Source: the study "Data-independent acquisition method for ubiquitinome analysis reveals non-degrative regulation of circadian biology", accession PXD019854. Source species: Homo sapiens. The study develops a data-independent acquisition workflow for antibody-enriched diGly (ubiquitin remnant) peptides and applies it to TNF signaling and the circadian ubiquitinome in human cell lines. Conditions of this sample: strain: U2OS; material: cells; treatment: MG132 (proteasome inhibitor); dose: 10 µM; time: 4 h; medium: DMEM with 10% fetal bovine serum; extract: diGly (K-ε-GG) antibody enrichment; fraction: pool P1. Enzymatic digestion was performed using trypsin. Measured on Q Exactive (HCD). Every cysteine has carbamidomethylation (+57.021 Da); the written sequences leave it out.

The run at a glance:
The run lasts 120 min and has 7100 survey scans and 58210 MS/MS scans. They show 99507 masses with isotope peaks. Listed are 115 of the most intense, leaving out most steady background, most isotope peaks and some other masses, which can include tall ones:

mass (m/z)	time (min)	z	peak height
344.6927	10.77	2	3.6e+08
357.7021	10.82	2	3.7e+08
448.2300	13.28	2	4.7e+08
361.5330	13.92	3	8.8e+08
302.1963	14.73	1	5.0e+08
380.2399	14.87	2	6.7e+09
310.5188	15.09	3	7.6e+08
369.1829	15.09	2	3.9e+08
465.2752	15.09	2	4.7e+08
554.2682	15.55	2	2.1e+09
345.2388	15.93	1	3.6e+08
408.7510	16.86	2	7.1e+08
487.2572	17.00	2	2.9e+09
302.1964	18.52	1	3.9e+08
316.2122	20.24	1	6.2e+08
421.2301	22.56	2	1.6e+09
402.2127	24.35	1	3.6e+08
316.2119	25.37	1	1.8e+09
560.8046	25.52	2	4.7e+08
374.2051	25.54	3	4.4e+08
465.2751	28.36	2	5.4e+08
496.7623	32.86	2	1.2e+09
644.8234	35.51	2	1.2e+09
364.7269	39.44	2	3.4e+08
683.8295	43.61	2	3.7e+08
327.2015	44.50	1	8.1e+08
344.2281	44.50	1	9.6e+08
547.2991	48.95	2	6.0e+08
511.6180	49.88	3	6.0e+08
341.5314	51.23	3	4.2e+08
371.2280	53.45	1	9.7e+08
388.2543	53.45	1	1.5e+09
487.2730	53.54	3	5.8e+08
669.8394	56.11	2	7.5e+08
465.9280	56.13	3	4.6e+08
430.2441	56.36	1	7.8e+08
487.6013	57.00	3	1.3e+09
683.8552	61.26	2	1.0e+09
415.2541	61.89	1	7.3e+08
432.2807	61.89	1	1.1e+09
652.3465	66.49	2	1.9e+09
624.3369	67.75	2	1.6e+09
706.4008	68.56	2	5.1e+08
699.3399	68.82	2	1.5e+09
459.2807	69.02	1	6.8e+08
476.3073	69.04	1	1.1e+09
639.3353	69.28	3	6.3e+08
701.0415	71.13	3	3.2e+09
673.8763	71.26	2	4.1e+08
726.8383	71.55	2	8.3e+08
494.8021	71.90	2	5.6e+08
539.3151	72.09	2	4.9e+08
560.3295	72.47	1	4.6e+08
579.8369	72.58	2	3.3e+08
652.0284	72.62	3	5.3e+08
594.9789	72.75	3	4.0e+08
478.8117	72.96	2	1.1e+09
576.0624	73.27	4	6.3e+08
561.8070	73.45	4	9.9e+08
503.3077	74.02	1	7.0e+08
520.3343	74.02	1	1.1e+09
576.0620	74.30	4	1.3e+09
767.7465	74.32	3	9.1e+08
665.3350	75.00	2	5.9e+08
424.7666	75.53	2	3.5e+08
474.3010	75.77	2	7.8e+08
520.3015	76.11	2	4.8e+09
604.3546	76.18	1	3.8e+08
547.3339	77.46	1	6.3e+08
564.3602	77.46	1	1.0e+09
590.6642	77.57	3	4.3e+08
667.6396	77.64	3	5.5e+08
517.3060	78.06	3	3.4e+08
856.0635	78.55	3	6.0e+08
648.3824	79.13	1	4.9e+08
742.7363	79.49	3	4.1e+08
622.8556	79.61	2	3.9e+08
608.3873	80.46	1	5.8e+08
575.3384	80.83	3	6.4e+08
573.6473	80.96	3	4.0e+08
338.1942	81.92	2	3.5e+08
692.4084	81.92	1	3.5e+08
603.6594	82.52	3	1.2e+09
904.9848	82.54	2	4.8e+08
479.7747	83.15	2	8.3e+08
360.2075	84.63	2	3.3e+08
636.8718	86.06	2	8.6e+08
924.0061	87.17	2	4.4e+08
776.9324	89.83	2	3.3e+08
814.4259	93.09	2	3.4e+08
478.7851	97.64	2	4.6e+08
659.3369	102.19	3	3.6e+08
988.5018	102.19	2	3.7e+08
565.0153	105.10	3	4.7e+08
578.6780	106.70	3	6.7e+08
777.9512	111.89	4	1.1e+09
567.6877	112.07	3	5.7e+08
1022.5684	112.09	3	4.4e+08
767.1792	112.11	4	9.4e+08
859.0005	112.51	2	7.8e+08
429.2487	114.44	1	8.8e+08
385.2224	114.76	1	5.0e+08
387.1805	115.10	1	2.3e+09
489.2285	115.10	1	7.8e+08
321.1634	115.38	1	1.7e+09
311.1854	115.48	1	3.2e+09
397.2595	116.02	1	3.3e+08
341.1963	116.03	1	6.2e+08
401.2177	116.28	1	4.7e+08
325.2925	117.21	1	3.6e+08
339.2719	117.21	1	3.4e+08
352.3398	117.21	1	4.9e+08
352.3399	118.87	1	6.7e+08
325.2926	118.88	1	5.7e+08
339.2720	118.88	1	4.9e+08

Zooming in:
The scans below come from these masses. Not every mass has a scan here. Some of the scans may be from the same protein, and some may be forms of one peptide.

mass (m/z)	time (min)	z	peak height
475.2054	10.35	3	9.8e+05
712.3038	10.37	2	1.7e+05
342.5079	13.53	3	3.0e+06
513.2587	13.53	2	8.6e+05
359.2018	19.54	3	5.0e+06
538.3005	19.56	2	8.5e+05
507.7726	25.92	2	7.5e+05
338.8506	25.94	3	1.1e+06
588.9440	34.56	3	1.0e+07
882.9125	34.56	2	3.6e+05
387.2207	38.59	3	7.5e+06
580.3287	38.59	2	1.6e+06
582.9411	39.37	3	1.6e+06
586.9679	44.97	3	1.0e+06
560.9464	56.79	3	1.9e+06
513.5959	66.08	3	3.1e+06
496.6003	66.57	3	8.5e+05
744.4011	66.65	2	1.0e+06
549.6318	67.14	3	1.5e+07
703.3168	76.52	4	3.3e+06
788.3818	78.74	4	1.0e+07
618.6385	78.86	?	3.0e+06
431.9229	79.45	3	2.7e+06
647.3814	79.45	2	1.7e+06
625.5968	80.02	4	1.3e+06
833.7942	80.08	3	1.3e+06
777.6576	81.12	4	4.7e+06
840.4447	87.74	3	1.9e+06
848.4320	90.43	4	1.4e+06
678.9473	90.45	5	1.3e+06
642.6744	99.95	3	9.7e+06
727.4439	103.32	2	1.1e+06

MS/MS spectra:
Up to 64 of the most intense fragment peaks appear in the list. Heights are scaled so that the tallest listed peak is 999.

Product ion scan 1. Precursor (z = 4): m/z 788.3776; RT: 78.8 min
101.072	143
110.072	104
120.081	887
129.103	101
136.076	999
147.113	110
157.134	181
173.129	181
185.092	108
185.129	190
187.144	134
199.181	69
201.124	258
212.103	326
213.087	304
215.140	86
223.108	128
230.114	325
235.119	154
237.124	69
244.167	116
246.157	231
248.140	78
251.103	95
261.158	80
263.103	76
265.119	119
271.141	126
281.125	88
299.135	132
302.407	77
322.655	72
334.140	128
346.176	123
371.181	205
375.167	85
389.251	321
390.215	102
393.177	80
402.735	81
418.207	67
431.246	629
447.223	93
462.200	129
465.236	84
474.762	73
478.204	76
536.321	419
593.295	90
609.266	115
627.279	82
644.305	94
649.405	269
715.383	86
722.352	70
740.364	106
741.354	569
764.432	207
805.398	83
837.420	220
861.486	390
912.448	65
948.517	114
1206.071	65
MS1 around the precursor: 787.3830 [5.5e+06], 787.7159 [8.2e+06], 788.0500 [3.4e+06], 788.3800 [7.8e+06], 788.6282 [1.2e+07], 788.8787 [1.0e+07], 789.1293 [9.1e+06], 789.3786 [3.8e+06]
Likeliest peptide: ISYTQFPNSFYEPHQDFTSPDIFK[GG]K
Conf.: near certain, 98%
Protein: Serine/threonine-protein kinase VRK2 (VRK2, Q86Y07)
Peak annotations: 101.072 Q immonium | 110.072 H immonium | 120.081 F immonium | 129.103 y1-H2O | 136.076 Y immonium | 147.113 y1 | 173.129 a2 | 185.092 int SP | 201.124 b2 | 212.103 int PN | 213.087 int PD | 223.108 int SY-CO | 230.114 int TQ | 235.119 int PH | 237.124 int YT-CO | 251.103 int SY | 263.103 int DF | 265.119 int YT | 281.125 int PNS-H2O | 299.135 int PNS | 346.176 b3-H2O | 375.167 int YTQ-H2O | 389.251 y2 | 390.215 int FK[GG] | 393.177 int YTQ | 431.246 y6(2+) | 447.223 b4-H2O | 465.236 b4 | 474.762 y7(2+) | 478.204 int PHQD | 536.321 y3 | 593.295 b5 | 609.266 int PNSFY | 649.405 y4 | 715.383 int PDIFK[GG] | 722.352 b6-H2O | 740.364 b6 | 764.432 y5 | 837.420 b7 | 861.486 y6 | 948.517 y7 | 1206.071 y19(2+)

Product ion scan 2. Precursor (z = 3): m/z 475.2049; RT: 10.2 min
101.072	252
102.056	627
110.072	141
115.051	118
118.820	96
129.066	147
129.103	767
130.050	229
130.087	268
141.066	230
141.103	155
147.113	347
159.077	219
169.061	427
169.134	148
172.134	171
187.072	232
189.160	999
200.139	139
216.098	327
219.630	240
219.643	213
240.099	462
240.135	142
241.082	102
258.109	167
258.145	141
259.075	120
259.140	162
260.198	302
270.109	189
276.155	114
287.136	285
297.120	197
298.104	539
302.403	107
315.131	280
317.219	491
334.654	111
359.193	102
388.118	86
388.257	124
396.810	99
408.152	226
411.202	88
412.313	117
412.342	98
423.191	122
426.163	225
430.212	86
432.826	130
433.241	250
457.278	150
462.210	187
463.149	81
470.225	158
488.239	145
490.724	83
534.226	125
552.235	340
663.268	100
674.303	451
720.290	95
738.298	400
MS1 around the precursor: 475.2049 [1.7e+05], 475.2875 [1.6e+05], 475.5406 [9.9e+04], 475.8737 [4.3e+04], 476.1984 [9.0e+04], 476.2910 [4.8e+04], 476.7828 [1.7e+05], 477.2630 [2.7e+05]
Likeliest peptide: EGEQK[GG]GEEM[Oxidation]EK
Conf.: near certain, 99%
Protein: Sodium-dependent phosphate transporter 1 (SLC20A1, Q8WUM9)
Peak annotations: 101.072 Q immonium | 102.056 a1 | 129.103 y1-H2O | 130.087 y1-NH3 | 147.113 y1 | 159.077 a2 | 169.061 b2-H2O | 187.072 b2 | 258.145 y2-H2O | 276.155 y2 | 297.120 int GEQ-H2O | 298.104 b3-H2O | 315.131 int GEQ | 334.654 b5-H2O(2+) | 359.193 y3-CH4SO | 423.191 y3 | 426.163 b4-H2O | 463.149 int GEEM[Oxidation] | 488.239 y4-CH4SO | 490.724 y7(2+) | 534.226 y4-H2O | 552.235 y4 | 663.268 y5-H2O | 674.303 y6-CH4SO | 720.290 y6-H2O | 738.298 y6

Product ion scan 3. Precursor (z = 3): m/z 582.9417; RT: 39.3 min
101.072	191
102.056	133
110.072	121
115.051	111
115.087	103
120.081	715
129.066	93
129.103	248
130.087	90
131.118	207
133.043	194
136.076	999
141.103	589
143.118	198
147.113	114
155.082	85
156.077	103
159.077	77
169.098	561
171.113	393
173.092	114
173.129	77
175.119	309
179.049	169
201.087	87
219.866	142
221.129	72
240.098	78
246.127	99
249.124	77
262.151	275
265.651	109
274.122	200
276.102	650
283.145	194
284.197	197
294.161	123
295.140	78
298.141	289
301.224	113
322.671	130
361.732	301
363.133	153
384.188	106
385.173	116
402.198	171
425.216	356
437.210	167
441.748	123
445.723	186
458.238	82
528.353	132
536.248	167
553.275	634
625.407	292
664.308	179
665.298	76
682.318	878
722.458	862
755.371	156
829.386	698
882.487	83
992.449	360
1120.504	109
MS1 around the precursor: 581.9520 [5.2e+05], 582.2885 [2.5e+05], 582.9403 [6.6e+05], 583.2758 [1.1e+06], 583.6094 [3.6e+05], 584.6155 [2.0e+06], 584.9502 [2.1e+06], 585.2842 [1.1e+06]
Likeliest peptide: PAESK[GG]QYFEQYSR
Conf.: near certain, 99%
Protein: Tight junction protein 1 (TJP1, Q07157)
Peak annotations: 101.072 Q immonium | 102.056 E immonium | 120.081 F immonium | 136.076 Y immonium | 141.103 a2 | 169.098 b2 | 173.092 int AE-CO | 175.119 y1 | 201.087 int AE | 262.151 y2 | 298.141 b3 | 385.173 b4 | 425.216 y3 | 458.238 int SK[GG]Q | 536.248 y4-NH3 | 553.275 y4 | 664.308 y5-H2O | 682.318 y5 | 755.371 b6 | 829.386 y6 | 992.449 y7 | 1120.504 y8

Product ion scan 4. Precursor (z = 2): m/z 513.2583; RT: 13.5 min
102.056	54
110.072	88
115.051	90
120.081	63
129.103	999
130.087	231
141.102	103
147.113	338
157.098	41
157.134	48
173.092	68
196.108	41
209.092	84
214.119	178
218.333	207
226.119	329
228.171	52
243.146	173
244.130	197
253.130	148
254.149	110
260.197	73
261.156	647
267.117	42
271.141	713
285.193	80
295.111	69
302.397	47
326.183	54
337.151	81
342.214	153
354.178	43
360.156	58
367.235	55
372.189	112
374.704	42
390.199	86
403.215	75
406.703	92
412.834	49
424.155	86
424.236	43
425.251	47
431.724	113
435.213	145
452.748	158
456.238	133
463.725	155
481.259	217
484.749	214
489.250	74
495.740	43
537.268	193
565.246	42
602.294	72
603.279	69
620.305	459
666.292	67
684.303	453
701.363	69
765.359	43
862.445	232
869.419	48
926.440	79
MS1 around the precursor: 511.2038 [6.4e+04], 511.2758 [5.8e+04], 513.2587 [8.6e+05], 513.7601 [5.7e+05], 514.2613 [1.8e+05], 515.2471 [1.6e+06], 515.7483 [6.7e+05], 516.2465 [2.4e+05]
Likeliest peptide: VK[GG]M[Oxidation]FENK
Conf.: near certain, 99%
Protein: Tight junction protein 1 (TJP1, Q07157)
Peak annotations: 102.056 E immonium | 120.081 F immonium | 129.103 y1-H2O | 130.087 y1-NH3 | 147.113 y1 | 243.146 y2-H2O | 244.130 y2-NH3 | 261.156 y2 | 342.214 b2 | 372.189 y3-H2O | 390.199 y3 | 424.155 int M[Oxidation]FE | 425.251 b3-CH4SO | 431.724 y6-CH4SO(2+) | 463.725 y6(2+) | 481.259 parent-CH4SO(2+) | 489.250 b3 | 537.268 y4 | 620.305 y5-CH4SO | 666.292 y5-H2O | 684.303 y5 | 701.363 b5-CH4SO | 765.359 b5 | 862.445 y6-CH4SO | 926.440 y6

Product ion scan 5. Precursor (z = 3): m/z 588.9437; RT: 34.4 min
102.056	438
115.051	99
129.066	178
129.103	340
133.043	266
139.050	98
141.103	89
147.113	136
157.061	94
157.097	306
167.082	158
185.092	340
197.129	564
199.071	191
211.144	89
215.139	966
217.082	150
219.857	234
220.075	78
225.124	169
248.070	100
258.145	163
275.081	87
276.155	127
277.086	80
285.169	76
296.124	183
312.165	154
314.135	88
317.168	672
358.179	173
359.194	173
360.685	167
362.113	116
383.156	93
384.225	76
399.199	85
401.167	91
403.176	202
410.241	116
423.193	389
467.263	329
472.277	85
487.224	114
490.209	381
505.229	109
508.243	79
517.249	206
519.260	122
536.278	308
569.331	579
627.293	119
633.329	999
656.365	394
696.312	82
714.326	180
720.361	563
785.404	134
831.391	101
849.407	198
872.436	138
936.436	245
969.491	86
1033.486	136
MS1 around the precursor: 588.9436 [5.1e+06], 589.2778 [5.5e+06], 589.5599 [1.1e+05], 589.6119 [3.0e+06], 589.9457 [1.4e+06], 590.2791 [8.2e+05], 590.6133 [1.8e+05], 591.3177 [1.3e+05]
Likeliest peptide: EIK[GG]CSPSESPLM[Oxidation]EK
Conf.: near certain, 99%
Protein: Sodium-dependent phosphate transporter 1 (SLC20A1, Q8WUM9)
Peak annotations: 102.056 a1 | 129.103 y1-H2O | 133.043 C(cam) immonium | 147.113 y1 | 157.097 int SP-CO | 167.082 int SP-H2O | 185.092 int SP | 199.071 int SE-H2O | 211.144 int PL | 215.139 a2 | 217.082 int SE | 220.075 int CS-CO | 225.124 b2-H2O | 248.070 int CS | 258.145 y2-H2O | 276.155 y2 | 277.086 int M[Oxidation]E | 285.169 y5-CH4SO(2+) | 296.124 int PSE-H2O | 314.135 int PSE | 317.168 y5(2+) | 358.179 int PLM[Oxidation] | 359.194 y3-CH4SO | 360.685 y6(2+) | 401.167 int SPSE | 403.176 int K[GG]C | 423.193 y3 | 467.263 b3-H2O | 472.277 y4-CH4SO | 487.224 int PLM[Oxidation]E | 490.209 int K[GG]CS | 508.243 y9-H2O(2+) | 517.249 y9(2+) | 536.278 y4 | 569.331 y5-CH4SO | 627.293 b4-H2O | 633.329 y5 | 656.365 y6-CH4SO | 714.326 b5-H2O | 720.361 y6 | 785.404 y7-CH4SO | 831.391 y7-H2O | 849.407 y7 | 872.436 y8-CH4SO | 936.436 y8 | 969.491 y9-CH4SO | 1033.486 y9

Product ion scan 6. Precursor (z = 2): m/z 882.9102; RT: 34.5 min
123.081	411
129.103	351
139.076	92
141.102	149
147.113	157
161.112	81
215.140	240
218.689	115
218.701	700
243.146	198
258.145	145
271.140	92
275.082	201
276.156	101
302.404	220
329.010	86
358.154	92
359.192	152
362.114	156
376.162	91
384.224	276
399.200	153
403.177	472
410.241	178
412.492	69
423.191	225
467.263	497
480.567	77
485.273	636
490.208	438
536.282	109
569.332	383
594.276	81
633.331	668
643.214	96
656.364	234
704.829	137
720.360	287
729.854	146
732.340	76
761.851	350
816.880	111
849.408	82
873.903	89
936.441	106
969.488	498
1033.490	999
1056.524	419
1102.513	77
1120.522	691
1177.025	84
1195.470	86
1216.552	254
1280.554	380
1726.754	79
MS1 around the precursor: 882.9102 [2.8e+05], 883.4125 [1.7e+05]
Same neutral mass as scan 5, in a different charge state and at about the same time. Shared peaks include scan 5's y2, y3, y4, y5, y6, y7, y8 and y9.
Likeliest peptide: EIK[GG]CSPSESPLM[Oxidation]EK
Conf.: near certain, 99%
Protein: Sodium-dependent phosphate transporter 1 (SLC20A1, Q8WUM9)
Peak annotations: 129.103 y1-H2O | 147.113 y1 | 215.140 a2 | 258.145 y2-H2O | 276.156 y2 | 359.192 y3-CH4SO | 403.177 int K[GG]C | 423.191 y3 | 467.263 b3-H2O | 485.273 b3 | 490.208 int K[GG]CS | 536.282 y4 | 569.332 y5-CH4SO | 633.331 y5 | 656.364 y6-CH4SO | 720.360 y6 | 729.854 y12-CH4SO(2+) | 732.340 b5 | 761.851 y12(2+) | 849.408 y7 | 873.903 parent-H2O(2+) | 936.441 y8 | 969.488 y9-CH4SO | 1033.490 y9 | 1056.524 y10-CH4SO | 1102.513 y10-H2O | 1120.522 y10 | 1216.552 y11-CH4SO | 1280.554 y11

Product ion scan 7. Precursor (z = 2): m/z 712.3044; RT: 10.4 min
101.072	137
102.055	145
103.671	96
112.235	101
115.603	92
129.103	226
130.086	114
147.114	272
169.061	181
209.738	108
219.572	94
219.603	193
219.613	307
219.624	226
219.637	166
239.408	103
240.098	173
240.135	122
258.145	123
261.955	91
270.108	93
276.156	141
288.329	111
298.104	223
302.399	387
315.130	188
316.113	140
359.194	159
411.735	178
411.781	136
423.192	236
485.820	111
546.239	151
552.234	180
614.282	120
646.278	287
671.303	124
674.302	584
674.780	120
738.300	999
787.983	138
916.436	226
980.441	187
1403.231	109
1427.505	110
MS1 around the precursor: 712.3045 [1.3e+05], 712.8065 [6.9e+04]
The same neutral mass as scan 2, in a different charge state and at about the same time. Shared peaks include that scan's y1, y2, y3, y4 and y6.
Likeliest peptide: EGEQK[GG]GEEM[Oxidation]EK
Conf.: near certain, 99%
Protein: Sodium-dependent phosphate transporter 1 (SLC20A1, Q8WUM9)
Peak annotations: 101.072 Q immonium | 102.055 a1 | 129.103 y1-H2O | 130.086 y1-NH3 | 147.114 y1 | 169.061 b2-H2O | 258.145 y2-H2O | 276.156 y2 | 298.104 b3-H2O | 315.130 int GEQ | 316.113 b3 | 359.194 y3-CH4SO | 423.192 y3 | 546.239 y8-NH3(2+) | 552.234 y4 | 674.302 y6-CH4SO | 738.300 y6 | 916.436 y7-CH4SO | 980.441 y7

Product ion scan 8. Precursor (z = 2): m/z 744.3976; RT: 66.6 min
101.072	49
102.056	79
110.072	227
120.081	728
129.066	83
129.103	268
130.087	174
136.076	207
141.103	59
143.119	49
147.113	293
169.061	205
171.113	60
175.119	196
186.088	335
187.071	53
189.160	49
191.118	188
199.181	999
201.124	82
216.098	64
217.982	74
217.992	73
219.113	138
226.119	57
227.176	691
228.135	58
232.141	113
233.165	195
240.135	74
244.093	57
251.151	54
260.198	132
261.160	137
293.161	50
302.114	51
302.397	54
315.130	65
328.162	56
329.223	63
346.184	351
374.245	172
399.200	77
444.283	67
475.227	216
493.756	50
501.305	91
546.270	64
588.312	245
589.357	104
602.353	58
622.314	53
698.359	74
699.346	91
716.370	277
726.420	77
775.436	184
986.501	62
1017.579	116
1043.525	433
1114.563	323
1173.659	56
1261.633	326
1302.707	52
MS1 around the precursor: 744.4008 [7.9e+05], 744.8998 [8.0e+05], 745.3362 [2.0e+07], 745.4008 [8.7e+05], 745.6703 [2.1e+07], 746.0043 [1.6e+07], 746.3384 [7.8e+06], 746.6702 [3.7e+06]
Likeliest peptide: GQEGVK[GG]WSELIK
Conf.: near certain, 99%
Protein: Sodium-dependent phosphate transporter 1 (SLC20A1, Q8WUM9)
Peak annotations: 101.072 Q immonium | 102.056 E immonium | 129.103 y1-H2O | 130.087 y1-NH3 | 147.113 y1 | 169.061 b2-NH3 | 186.088 b2 | 260.198 y2 | 315.130 b3 | 589.357 y5 | 775.436 y6 | 1017.579 y7 | 1173.659 y9 | 1302.707 y10

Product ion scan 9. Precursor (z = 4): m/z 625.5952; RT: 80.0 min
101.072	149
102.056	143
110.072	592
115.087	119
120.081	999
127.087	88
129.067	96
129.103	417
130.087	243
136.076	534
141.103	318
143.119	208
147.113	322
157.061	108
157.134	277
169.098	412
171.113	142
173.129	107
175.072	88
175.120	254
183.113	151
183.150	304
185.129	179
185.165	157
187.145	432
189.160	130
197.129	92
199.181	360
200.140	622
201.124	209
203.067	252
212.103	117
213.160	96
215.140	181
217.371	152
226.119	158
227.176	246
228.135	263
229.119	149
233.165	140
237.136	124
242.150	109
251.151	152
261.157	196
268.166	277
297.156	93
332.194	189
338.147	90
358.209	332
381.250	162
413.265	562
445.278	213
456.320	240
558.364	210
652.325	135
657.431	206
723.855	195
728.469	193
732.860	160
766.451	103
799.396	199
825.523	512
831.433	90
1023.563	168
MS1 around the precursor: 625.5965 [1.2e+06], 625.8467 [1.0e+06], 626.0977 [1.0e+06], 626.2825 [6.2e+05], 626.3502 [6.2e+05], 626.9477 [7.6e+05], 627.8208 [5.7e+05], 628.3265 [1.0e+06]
Likeliest peptide: SDLDSK[GG]VHLPNGSPIPAVLLANK
Conf.: very likely, 90%
Protein: Ras-related protein Rab-32 (RAB32, Q13637)
Peak annotations: 110.072 H immonium | 129.103 y1-H2O | 130.087 y1-NH3 | 147.113 y1 | 175.072 a2 | 203.067 b2 | 261.157 y2 | 268.166 int PAV | 332.194 y3 | 381.250 int IPAV | 413.265 y8(2+) | 445.278 y4 | 558.364 y5 | 652.325 b11-NH3(2+) | 657.431 y6 | 723.855 b13-H2O(2+) | 728.469 y7 | 732.860 b13(2+) | 825.523 y8

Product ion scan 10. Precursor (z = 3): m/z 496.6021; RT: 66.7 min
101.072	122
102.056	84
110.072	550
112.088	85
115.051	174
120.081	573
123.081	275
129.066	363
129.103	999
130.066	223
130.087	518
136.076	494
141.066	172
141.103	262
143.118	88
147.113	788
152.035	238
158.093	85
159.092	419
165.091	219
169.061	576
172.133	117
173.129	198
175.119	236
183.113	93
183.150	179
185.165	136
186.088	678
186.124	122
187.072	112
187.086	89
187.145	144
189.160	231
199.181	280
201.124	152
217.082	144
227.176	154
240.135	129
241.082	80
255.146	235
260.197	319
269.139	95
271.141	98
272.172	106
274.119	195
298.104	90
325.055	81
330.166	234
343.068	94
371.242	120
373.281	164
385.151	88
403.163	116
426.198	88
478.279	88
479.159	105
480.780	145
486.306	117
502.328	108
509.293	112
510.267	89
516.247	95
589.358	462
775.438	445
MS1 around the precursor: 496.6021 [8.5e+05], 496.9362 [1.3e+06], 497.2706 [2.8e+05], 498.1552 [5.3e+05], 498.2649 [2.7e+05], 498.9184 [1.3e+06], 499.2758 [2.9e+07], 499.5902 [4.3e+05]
The same neutral mass as scan 8, at another charge and at about the same time. Recurring here: scan 8's b2, y1, y2, y5 and y6.
Likeliest peptide: GQEGVK[GG]WSELIK
Conf.: near certain, 99%
Protein: Sodium-dependent phosphate transporter 1 (SLC20A1, Q8WUM9)
Peak annotations: 101.072 Q immonium | 102.056 E immonium | 129.103 y1-H2O | 130.087 y1-NH3 | 147.113 y1 | 158.093 a2 | 159.092 W immonium | 169.061 b2-NH3 | 186.088 b2 | 187.145 y3(2+) | 260.197 y2 | 298.104 b3-NH3 | 330.166 int SEL | 373.281 y3 | 385.151 int WSE-H2O | 403.163 int WSE | 502.328 y4 | 509.293 y7(2+) | 516.247 int WSEL | 589.358 y5 | 775.438 y6

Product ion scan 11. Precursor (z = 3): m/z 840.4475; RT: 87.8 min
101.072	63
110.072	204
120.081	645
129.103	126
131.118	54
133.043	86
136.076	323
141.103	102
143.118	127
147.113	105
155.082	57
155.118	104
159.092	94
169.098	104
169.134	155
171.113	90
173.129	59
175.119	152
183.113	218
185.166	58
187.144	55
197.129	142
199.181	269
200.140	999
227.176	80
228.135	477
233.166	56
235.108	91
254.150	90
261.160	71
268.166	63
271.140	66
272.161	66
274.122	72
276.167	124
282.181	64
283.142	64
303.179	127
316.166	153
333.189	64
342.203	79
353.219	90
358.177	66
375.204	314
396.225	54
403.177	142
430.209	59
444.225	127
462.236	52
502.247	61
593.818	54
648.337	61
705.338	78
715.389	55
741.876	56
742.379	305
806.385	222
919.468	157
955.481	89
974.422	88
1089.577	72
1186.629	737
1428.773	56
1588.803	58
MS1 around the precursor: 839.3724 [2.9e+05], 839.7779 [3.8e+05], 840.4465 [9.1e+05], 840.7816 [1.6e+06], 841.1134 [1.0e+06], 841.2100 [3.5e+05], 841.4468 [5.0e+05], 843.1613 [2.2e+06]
Likeliest peptide: NLFSVGLTVCK[GG]PGLITCLEQR
Conf.: very likely, 90%
Protein: Zinc finger protein 195 (ZNF195, O14628)
Peak annotations: 101.072 Q immonium | 120.081 F immonium | 133.043 C(cam) immonium | 143.118 int GL-CO | 155.082 int PG | 171.113 int GL | 175.119 y1 | 199.181 int LI-CO | 200.140 a2 | 227.176 int LI | 228.135 b2 | 233.166 int LF-CO | 235.108 int FS | 254.150 int GLT-H2O | 261.160 int LF | 268.166 int PGL | 272.161 int GLT | 274.122 int CL | 303.179 y2 | 358.177 b3-NH3 | 375.204 b3 | 403.177 int CK[GG] | 444.225 b4-H2O | 462.236 b4 | 502.247 int VCK[GG] | 593.818 y10(2+) | 705.338 y5 | 806.385 y6 | 919.468 y7 | 1089.577 y9 | 1186.629 y10 | 1428.773 y11 | 1588.803 y12

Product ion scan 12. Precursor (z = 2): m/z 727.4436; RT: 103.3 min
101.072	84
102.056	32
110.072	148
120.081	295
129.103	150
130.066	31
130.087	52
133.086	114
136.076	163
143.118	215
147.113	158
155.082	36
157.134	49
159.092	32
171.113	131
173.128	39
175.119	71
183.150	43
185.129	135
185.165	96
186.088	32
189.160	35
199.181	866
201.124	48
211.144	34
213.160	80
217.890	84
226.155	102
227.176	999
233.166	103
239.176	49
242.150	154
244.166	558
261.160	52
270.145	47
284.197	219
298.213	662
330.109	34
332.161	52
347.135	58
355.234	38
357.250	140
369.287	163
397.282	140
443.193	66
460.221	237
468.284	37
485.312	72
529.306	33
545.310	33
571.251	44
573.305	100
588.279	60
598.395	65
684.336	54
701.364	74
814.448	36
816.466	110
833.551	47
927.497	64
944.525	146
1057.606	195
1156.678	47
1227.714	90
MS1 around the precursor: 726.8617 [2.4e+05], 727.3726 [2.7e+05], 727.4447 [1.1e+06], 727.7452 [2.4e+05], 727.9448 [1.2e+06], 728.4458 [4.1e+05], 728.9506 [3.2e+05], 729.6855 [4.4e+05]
Likeliest peptide: ILAVLQW[Dioxidation]LQLPK
Conf.: very likely, 90%
Protein: Ectonucleotide pyrophosphatase/phosphodiesterase family member 1 (ENPP1, P22413)
Peak annotations: 101.072 Q immonium | 129.103 y1-H2O | 130.087 y1-NH3 | 143.118 int AV-CO | 147.113 y1 | 157.134 int LA-CO | 159.092 W immonium | 171.113 int AV | 183.150 int LP-CO | 185.129 int LA | 185.165 int VL-CO | 199.181 a2 | 211.144 int LP | 213.160 int VL | 226.155 y2-H2O | 227.176 b2 | 242.150 int LQ | 244.166 y2 | 284.197 int LAV | 298.213 b3 | 332.161 int W[Dioxidation]L | 347.135 int QW[Dioxidation] | 355.234 int LQL | 357.250 y3 | 369.287 a4 | 397.282 b4 | 460.221 int LQW[Dioxidation] | 468.284 y4-NH3 | 485.312 y4 | 529.306 y8(2+) | 573.305 int LQW[Dioxidation]L | 588.279 int QW[Dioxidation]LQ | 598.395 y5 | 816.466 y6 | 927.497 y7-NH3 | 944.525 y7 | 1057.606 y8 | 1156.678 y9 | 1227.714 y10

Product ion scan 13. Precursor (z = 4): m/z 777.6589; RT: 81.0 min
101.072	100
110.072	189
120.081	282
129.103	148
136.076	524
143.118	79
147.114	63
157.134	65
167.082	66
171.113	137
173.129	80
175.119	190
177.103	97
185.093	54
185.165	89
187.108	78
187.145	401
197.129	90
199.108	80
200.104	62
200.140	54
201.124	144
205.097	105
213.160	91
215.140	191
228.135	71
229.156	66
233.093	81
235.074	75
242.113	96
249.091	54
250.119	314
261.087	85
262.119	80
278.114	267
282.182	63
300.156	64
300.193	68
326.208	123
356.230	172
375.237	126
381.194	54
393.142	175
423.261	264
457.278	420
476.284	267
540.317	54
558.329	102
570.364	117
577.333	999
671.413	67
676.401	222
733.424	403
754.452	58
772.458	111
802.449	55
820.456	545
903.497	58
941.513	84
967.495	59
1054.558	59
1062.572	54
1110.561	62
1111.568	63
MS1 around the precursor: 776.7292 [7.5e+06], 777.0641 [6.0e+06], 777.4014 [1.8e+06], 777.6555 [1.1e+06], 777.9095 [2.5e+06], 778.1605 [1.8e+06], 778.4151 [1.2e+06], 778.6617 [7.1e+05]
Likeliest peptide: TLK[GG]LTTPTYGDLNHLVSATM[Oxidation]SGVTTSLR
Conf.: near certain, 99%
Protein: Tubulin beta-6 chain (TUBB6, Q9BUF5)
Peak annotations: 110.072 H immonium | 136.076 Y immonium | 171.113 int TP-CO | 173.129 int VT-CO | 175.119 y1 | 185.165 int LV-CO | 187.108 int VS | 187.145 a2 | 197.129 b2-H2O | 199.108 int TP | 200.140 int LN-CO | 201.124 int VT | 213.160 int LV | 215.140 b2 | 228.135 int LN | 235.074 int M[Oxidation]S | 249.091 int TM[Oxidation] | 282.182 int LVS-H2O | 300.156 int TTP | 300.193 int LVS | 356.230 int LK[GG] | 375.237 y3 | 457.278 b3 | 476.284 y4 | 558.329 int K[GG]LTT | 570.364 b4 | 577.333 y5 | 671.413 b5 | 676.401 y6 | 733.424 y7 | 754.452 b6-H2O | 772.458 b6 | 802.449 y8-H2O | 820.456 y8 | 903.497 y9-CH4SO | 941.513 b16(2+) | 967.495 y9

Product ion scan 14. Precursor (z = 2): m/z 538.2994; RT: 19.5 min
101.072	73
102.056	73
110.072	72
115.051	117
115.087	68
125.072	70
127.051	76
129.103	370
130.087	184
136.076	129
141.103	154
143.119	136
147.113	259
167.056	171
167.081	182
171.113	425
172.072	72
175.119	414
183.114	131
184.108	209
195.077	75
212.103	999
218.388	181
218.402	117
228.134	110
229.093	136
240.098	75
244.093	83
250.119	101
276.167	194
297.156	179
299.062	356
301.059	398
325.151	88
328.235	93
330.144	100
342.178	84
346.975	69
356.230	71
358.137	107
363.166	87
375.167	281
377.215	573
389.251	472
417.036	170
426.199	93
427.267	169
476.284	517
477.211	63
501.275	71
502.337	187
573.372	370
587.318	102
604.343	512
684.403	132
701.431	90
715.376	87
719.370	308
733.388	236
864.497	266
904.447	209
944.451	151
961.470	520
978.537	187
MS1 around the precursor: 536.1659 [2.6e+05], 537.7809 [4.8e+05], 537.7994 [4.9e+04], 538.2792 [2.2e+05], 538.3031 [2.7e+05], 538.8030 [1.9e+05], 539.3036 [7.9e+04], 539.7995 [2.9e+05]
Likeliest peptide: PNYQALK[GG]K
Conf.: near certain, 99%
Protein: Serine/threonine-protein kinase VRK2 (VRK2, Q86Y07)
Peak annotations: 101.072 Q immonium | 129.103 y1-H2O | 130.087 y1-NH3 | 136.076 Y immonium | 147.113 y1 | 184.108 a2 | 195.077 b2-NH3 | 212.103 b2 | 358.137 b3-NH3 | 363.166 int YQA | 375.167 b3 | 389.251 y2 | 427.267 int ALK[GG] | 477.211 int NYQA | 502.337 y3 | 573.372 y4 | 684.403 y5-NH3 | 701.431 y5 | 864.497 y6 | 978.537 y7

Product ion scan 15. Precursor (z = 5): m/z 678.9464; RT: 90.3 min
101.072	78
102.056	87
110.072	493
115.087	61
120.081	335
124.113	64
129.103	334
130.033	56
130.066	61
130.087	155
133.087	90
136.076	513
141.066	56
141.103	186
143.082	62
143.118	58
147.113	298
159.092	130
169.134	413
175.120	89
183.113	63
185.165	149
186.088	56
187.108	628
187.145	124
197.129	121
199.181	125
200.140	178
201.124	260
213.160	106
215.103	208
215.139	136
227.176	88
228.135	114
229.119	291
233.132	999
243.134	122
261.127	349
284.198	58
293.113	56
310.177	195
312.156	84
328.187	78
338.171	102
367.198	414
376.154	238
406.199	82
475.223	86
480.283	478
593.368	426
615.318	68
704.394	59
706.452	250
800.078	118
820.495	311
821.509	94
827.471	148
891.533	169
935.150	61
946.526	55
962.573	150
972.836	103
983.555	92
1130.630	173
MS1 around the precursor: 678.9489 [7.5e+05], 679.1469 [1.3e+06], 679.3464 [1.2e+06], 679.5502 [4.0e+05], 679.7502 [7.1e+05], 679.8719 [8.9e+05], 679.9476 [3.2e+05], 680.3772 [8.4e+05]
Likeliest peptide: M[Oxidation]LDVLEYIHENEYVHGDIK[GG]AANLLLGYK
Conf.: near certain, 99%
Protein: Serine/threonine-protein kinase VRK2 (VRK2, Q86Y07)
Peak annotations: 102.056 E immonium | 110.072 H immonium | 115.087 int AA-CO | 129.103 y1-H2O | 130.087 y1-NH3 | 136.076 Y immonium | 143.082 int AA | 147.113 y1 | 185.165 int VL-CO | 186.088 int AN | 187.108 int DV-CO | 197.129 b2-CH4SO | 199.181 int LL-CO | 200.140 int NL-CO | 213.160 int VL | 215.103 int DV | 215.139 int LE-CO | 227.176 int LL | 228.135 int NL | 233.132 a2 | 243.134 int LE | 261.127 b2 | 284.198 int LLG | 293.113 int EY | 310.177 y2 | 312.156 b3-CH4SO | 328.187 int LDV | 367.198 y3 | 376.154 b3 | 406.199 int LEY | 475.223 b4 | 480.283 y4 | 593.368 y5 | 706.452 y6 | 800.078 y20(3+) | 820.495 y7 | 891.533 y8 | 935.150 y23(3+) | 962.573 y9 | 972.836 y24(3+)
Likely also present: VEFGVLVSFAYK, 2+, precursor 679.87. Ions: 229.119 b2 | 615.318 y5 | 827.471 y7 | 983.555 y9 | 1130.630 y10

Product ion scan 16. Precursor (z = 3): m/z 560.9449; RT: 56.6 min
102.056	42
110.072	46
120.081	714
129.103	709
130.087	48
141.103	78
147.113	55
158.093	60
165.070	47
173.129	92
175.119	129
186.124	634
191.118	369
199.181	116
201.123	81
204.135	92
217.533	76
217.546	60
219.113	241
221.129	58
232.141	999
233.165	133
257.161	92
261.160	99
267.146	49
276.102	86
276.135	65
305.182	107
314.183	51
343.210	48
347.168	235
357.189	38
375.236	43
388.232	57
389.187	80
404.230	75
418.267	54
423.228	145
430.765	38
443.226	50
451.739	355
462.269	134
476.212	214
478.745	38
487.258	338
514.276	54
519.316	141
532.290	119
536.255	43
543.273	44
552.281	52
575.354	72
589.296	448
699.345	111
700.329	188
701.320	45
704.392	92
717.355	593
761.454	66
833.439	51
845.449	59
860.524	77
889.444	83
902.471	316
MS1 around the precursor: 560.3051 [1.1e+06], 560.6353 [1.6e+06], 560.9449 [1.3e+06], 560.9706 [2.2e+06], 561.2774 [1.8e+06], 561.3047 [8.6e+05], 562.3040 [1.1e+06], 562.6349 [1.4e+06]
Likeliest peptide: NK[GG]TQDFEELSSIR
Conf.: very likely, 90%
Protein: Tribbles homolog 2 (TRIB2, Q92519)
Peak annotations: 102.056 E immonium | 120.081 F immonium | 158.093 y1-NH3 | 175.119 y1 | 357.189 b2 | 375.236 y3 | 462.269 y4 | 575.354 y5 | 701.320 b5 | 704.392 y6 | 833.439 y7

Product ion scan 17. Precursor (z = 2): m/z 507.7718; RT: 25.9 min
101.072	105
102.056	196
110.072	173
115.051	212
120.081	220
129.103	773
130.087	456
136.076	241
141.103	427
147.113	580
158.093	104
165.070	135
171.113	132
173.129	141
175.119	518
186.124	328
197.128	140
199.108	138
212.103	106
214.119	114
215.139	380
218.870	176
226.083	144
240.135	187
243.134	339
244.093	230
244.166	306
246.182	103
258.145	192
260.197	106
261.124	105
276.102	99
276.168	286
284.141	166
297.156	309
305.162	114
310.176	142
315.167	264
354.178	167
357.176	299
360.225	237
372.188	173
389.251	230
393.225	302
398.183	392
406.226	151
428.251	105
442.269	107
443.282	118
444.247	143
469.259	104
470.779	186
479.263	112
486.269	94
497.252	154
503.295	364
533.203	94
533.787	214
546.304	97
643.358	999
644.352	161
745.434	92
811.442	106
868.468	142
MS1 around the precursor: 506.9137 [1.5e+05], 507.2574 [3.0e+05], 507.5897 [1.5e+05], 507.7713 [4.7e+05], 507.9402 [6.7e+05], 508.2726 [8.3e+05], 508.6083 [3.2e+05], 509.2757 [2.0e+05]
Likeliest peptide: K[GG]EPWNVK
Conf.: near certain, 99%
Protein: Zinc finger protein 195 (ZNF195, O14628) (or a close relative)
Peak annotations: 102.056 E immonium | 129.103 y1-H2O | 130.087 y1-NH3 | 147.113 y1 | 246.182 y2 | 354.178 b2-H2O | 360.225 y3 | 372.188 b2 | 546.304 y4 | 643.358 y5

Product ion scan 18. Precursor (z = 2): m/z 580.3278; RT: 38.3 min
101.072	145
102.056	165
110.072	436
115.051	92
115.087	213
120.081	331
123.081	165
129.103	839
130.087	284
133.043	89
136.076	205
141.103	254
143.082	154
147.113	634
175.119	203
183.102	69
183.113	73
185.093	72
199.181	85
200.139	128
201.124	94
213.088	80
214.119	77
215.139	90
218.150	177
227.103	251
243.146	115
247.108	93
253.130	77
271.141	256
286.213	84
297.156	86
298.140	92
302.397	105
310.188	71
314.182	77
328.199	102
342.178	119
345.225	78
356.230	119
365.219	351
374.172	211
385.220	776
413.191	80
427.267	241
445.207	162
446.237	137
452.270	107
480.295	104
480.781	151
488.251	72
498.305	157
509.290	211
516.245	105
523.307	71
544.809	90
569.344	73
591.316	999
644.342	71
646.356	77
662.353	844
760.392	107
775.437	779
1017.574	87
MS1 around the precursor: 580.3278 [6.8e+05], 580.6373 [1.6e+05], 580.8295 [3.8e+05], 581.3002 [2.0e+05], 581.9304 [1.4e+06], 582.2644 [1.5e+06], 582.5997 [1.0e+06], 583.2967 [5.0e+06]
Likeliest peptide: AAK[GG]LAPEFAK
Conf.: near certain, 99%
Protein: Peroxiredoxin-6 (PRDX6, P30041)
Peak annotations: 102.056 E immonium | 115.087 a2 | 120.081 F immonium | 129.103 y1-H2O | 130.087 y1-NH3 | 143.082 b2 | 147.113 y1 | 200.139 y2-H2O | 201.124 y2-NH3 | 218.150 y2 | 227.103 int PE | 298.140 int APE | 314.182 int AK[GG] | 356.230 int K[GG]L | 365.219 y3 | 374.172 int PEF | 385.220 b3 | 427.267 int AK[GG]L | 445.207 int APEF | 480.295 b4-H2O | 498.305 b4 | 509.290 y8(2+) | 544.809 y9(2+) | 569.344 b5 | 591.316 y5 | 644.342 y6-H2O | 662.353 y6 | 775.437 y7 | 1017.574 y8

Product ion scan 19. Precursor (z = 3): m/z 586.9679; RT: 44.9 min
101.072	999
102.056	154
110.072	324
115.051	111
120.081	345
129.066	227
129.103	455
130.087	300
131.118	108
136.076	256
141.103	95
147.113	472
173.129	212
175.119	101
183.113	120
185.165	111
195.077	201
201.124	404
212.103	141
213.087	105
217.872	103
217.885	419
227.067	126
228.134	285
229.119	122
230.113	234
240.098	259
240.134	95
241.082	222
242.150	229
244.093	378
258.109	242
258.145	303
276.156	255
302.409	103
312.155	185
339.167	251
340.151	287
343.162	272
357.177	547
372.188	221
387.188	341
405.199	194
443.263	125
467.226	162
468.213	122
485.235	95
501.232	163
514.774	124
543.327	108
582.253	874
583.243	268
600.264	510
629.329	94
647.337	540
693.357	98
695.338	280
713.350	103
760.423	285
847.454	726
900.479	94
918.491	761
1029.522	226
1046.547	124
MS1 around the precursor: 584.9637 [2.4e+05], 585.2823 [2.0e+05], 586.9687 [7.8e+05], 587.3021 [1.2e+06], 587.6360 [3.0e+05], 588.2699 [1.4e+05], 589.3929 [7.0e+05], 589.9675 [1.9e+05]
Likeliest peptide: QEVQDLQASLK[GG]EEK
Conf.: near certain, 99%
Protein: Early endosome antigen 1 (EEA1, Q15075)
Peak annotations: 101.072 a1 | 102.056 E immonium | 129.103 y1-H2O | 130.087 y1-NH3 | 147.113 y1 | 173.129 int SL-CO | 183.113 int SL-H2O | 201.124 int SL | 228.134 int VQ | 229.119 int EV | 230.113 a2 | 240.098 b2-H2O | 241.082 b2-NH3 | 242.150 int LQ | 244.093 int QD | 258.109 b2 | 258.145 y2-H2O | 276.156 y2 | 339.167 b3-H2O | 340.151 b3-NH3 | 343.162 int VQD | 357.177 b3 | 372.188 int K[GG]E | 387.188 y3-H2O | 405.199 y3 | 443.263 int SLK[GG] | 467.226 b4-H2O | 468.213 b4-NH3 | 485.235 b4 | 501.232 int K[GG]EE | 514.774 y8-H2O(2+) | 582.253 b5-H2O | 583.243 b5-NH3 | 600.264 b5 | 629.329 y4-H2O | 647.337 y4 | 693.357 y11-NH3(2+) | 695.338 b6-H2O | 713.350 b6 | 760.423 y5 | 847.454 y6 | 900.479 y7-H2O | 918.491 y7 | 1029.522 y8-NH3 | 1046.547 y8

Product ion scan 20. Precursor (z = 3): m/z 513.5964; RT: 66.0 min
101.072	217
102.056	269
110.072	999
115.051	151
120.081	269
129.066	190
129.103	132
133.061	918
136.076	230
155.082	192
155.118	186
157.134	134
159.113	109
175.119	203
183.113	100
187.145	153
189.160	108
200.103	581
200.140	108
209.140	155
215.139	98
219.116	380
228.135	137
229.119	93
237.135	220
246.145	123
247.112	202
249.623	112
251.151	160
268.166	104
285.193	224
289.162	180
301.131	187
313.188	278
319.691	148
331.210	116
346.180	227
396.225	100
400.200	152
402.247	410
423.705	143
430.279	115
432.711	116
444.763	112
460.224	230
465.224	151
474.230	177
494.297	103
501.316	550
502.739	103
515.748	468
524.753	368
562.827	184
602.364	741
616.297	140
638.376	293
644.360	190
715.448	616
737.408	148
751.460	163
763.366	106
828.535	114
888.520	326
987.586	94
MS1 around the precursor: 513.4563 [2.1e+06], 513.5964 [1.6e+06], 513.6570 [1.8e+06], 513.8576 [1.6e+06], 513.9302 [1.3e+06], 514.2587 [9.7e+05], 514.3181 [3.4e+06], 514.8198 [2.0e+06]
Likeliest peptide: NNHHLFTTTINLN
Conf.: likely, 80%
Alternative assignments: anything else, long shot, 20%
Protein: Tight junction protein 1 (TJP1, Q07157), if the peptide is right
Peak annotations: 110.072 H immonium | 115.051 y1-H2O | 120.081 F immonium | 133.061 y1 | 228.135 y2-H2O | 229.119 y2-NH3 | 246.145 y2 | 423.705 b7-H2O(2+) | 432.711 b7(2+) | 474.230 b8-H2O(2+) | 524.753 b9-H2O(2+) | 616.297 b5 | 763.366 b6

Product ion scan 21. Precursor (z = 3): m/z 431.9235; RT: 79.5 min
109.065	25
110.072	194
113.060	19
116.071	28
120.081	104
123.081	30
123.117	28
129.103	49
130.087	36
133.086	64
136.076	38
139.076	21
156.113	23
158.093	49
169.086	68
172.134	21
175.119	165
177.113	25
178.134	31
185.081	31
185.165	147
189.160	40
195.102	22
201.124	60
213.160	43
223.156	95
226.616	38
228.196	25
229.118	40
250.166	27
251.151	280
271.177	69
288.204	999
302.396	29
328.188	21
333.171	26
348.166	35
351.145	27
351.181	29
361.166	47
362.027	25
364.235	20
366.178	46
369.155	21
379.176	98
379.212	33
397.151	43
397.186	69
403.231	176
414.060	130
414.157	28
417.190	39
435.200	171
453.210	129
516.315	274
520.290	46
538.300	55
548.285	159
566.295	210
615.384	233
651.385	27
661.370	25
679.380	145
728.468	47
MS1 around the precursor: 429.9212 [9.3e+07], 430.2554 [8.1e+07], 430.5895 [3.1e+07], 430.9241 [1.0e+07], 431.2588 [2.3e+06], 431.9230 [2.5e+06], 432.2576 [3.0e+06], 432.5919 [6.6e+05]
Likeliest peptide: HLN[Deamidated]SILVLDLR
Conf.: near certain, 99%
Protein: Leucine-rich repeat-containing protein 40 (LRRC40, Q9H9A6)
Peak annotations: 110.072 H immonium | 158.093 y1-NH3 | 175.119 y1 | 185.165 int LV-CO | 201.124 int SI | 213.160 int LV | 223.156 a2 | 229.118 int LN[Deamidated] | 251.151 b2 | 271.177 y2-NH3 | 288.204 y2 | 328.188 int VLD | 348.166 b3-H2O | 366.178 b3 | 403.231 y3 | 435.200 b4-H2O | 453.210 b4 | 516.315 y4 | 538.300 a5 | 548.285 b5-H2O | 566.295 b5 | 615.384 y5 | 651.385 a6 | 661.370 b6-H2O | 679.380 b6 | 728.468 y6

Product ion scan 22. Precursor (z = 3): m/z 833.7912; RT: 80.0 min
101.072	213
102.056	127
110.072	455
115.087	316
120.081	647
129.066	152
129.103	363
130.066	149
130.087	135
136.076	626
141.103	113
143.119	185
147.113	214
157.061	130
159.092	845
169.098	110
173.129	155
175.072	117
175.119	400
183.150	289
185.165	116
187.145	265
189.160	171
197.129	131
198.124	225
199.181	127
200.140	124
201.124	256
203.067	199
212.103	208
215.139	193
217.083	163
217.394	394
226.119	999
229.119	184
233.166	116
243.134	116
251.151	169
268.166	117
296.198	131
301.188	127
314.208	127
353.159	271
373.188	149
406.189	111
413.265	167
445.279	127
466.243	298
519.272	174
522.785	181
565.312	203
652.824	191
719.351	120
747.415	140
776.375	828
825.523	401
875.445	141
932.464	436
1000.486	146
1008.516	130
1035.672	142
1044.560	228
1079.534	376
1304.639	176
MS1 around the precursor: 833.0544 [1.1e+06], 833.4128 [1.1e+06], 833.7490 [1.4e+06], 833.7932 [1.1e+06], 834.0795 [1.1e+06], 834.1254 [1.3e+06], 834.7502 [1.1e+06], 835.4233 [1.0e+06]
Same neutral mass as scan 9, in a different charge state and at about the same time. The peaks in common include scan 9's b2, y1, y4, y8 and y8(2+).
Likeliest peptide: SDLDSK[GG]VHLPNGSPIPAVLLANK
Conf.: toss-up, 60%
Alternative assignments: anything else, toss-up, 40%
Protein: Ras-related protein Rab-32 (RAB32, Q13637), if the peptide is right
Peak annotations: 110.072 H immonium | 129.103 y1-H2O | 130.087 y1-NH3 | 147.113 y1 | 175.072 a2 | 203.067 b2 | 413.265 y8(2+) | 445.279 y4 | 825.523 y8
Likely also present: TNHLVTVEGGWPQFGVGAEICAR, 3+, precursor 833.41. Ions: 175.119 y1 | 353.159 b3 | 406.189 y3 | 466.243 b4 | 519.272 y4 | 565.312 b5 | 719.351 y6 | 776.375 y7 | 875.445 y8 | 932.464 y9 | 1008.516 b10 | 1079.534 y10 | 1304.639 y12

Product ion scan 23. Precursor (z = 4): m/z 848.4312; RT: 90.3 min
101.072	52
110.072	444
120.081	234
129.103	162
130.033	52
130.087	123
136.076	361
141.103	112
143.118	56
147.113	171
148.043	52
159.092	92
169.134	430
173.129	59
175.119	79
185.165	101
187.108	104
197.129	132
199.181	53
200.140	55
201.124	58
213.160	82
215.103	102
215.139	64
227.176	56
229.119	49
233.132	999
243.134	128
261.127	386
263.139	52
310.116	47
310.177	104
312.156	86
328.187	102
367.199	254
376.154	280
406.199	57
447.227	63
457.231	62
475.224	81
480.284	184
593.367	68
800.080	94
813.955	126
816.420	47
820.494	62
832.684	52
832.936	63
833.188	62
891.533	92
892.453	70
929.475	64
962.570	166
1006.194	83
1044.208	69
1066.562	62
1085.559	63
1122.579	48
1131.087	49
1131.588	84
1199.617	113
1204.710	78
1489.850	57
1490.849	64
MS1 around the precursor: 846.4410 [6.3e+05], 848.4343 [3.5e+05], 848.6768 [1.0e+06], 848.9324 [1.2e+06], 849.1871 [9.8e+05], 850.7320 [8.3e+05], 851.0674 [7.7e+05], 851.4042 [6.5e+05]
Same neutral mass as scan 15, in a different charge state and at about the same time. Recurring here: scan 15's y2, y3, y4, y5, y7, y8, y9 and y20(3+).
Likeliest peptide: M[Oxidation]LDVLEYIHENEYVHGDIK[GG]AANLLLGYK
Conf.: near certain, 99%
Protein: Serine/threonine-protein kinase VRK2 (VRK2, Q86Y07)
Peak annotations: 110.072 H immonium | 129.103 y1-H2O | 130.087 y1-NH3 | 136.076 Y immonium | 147.113 y1 | 185.165 int VL-CO | 187.108 int DV-CO | 197.129 b2-CH4SO | 199.181 int LL-CO | 201.124 int LD-CO | 213.160 int VL | 215.103 int DV | 215.139 int LE-CO | 227.176 int LL | 229.119 int LD | 233.132 a2 | 243.134 int LE | 261.127 b2 | 263.139 int YV | 310.116 int HGD | 310.177 y2 | 312.156 b3-CH4SO | 328.187 int LDV | 367.199 y3 | 376.154 b3 | 406.199 int LEY | 447.227 a4 | 457.231 int DVLE | 475.224 b4 | 480.284 y4 | 593.367 y5 | 800.080 y20(3+) | 813.955 y14(2+) | 816.420 b7-CH4SO | 820.494 y7 | 891.533 y8 | 962.570 y9 | 1044.208 y26(3+) | 1066.562 y18(2+) | 1122.579 y19-NH3(2+) | 1131.087 y19(2+) | 1131.588 y19(2+) isotope | 1199.617 y20(2+) | 1204.710 y10 | 1489.850 y13 | 1490.849 y13 isotope

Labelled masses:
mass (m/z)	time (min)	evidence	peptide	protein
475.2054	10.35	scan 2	EGEQK[GG]GEEM[Oxidation]EK	SLC20A1
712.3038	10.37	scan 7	EGEQK[GG]GEEM[Oxidation]EK	SLC20A1
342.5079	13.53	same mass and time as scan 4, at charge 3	VK[GG]M[Oxidation]FENK	TJP1
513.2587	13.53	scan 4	VK[GG]M[Oxidation]FENK	TJP1
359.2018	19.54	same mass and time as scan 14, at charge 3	PNYQALK[GG]K	VRK2
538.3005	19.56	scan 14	PNYQALK[GG]K	VRK2
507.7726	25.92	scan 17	K[GG]EPWNVK	ZNF195 (or a close relative)
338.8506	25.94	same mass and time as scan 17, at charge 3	K[GG]EPWNVK	ZNF195 (or a close relative)
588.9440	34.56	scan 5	EIK[GG]CSPSESPLM[Oxidation]EK	SLC20A1
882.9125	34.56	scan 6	EIK[GG]CSPSESPLM[Oxidation]EK	SLC20A1
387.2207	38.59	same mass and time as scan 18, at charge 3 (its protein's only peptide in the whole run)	AAK[GG]LAPEFAK	PRDX6 (rests on one peptide)
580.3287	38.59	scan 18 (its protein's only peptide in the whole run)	AAK[GG]LAPEFAK	PRDX6 (rests on one peptide)
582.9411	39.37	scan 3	PAESK[GG]QYFEQYSR	TJP1
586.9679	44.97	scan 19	QEVQDLQASLK[GG]EEK	EEA1
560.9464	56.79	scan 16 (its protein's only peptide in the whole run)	NK[GG]TQDFEELSSIR	TRIB2 (rests on one peptide)
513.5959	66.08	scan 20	NNHHLFTTTINLN (uncertain)	TJP1, if the peptide is right
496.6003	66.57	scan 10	GQEGVK[GG]WSELIK	SLC20A1
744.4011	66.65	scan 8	GQEGVK[GG]WSELIK	SLC20A1
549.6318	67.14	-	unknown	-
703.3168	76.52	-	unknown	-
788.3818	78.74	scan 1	ISYTQFPNSFYEPHQDFTSPDIFK[GG]K	VRK2
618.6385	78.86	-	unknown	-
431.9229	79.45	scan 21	HLN[Deamidated]SILVLDLR	LRRC40
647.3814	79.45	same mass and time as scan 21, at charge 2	HLN[Deamidated]SILVLDLR	LRRC40
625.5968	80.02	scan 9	SDLDSK[GG]VHLPNGSPIPAVLLANK	RAB32
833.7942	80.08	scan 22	SDLDSK[GG]VHLPNGSPIPAVLLANK (uncertain)	RAB32, if the peptide is right
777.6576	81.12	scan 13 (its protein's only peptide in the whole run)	TLK[GG]LTTPTYGDLNHLVSATM[Oxidation]SGVTTSLR	TUBB6 (rests on one peptide)
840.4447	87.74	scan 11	NLFSVGLTVCK[GG]PGLITCLEQR	ZNF195
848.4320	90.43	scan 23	M[Oxidation]LDVLEYIHENEYVHGDIK[GG]AANLLLGYK	VRK2
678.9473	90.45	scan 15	M[Oxidation]LDVLEYIHENEYVHGDIK[GG]AANLLLGYK	VRK2
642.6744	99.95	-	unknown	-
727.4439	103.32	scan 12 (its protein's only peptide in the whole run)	ILAVLQW[Dioxidation]LQLPK	ENPP1 (rests on one peptide)

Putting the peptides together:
- Scans 1, 14, 15 and 23: 3 peptides of Serine/threonine-protein kinase VRK2 (VRK2, Q86Y07). These scans cover residues 150-177, 304-311 and 420-444 of its 508 residues.
- Scans 2, 5, 6, 7, 8 and 10: 3 peptides of Sodium-dependent phosphate transporter 1 (SLC20A1, Q8WUM9). These scans cover residues 146-157, 261-274 and 437-447 of its 679 residues.
- Scans 3 and 4: 2 peptides of Tight junction protein 1 (TJP1, Q07157). These scans cover residues 1185-1197 and 1268-1274 of its 1748 residues. Scan 20 may belong here too.
- Scans 11 and 17: 2 peptides of Zinc finger protein 195 (ZNF195, O14628). These scans cover residues 39-66 of its 629 residues. 1 of the peptides could also come from a close relative.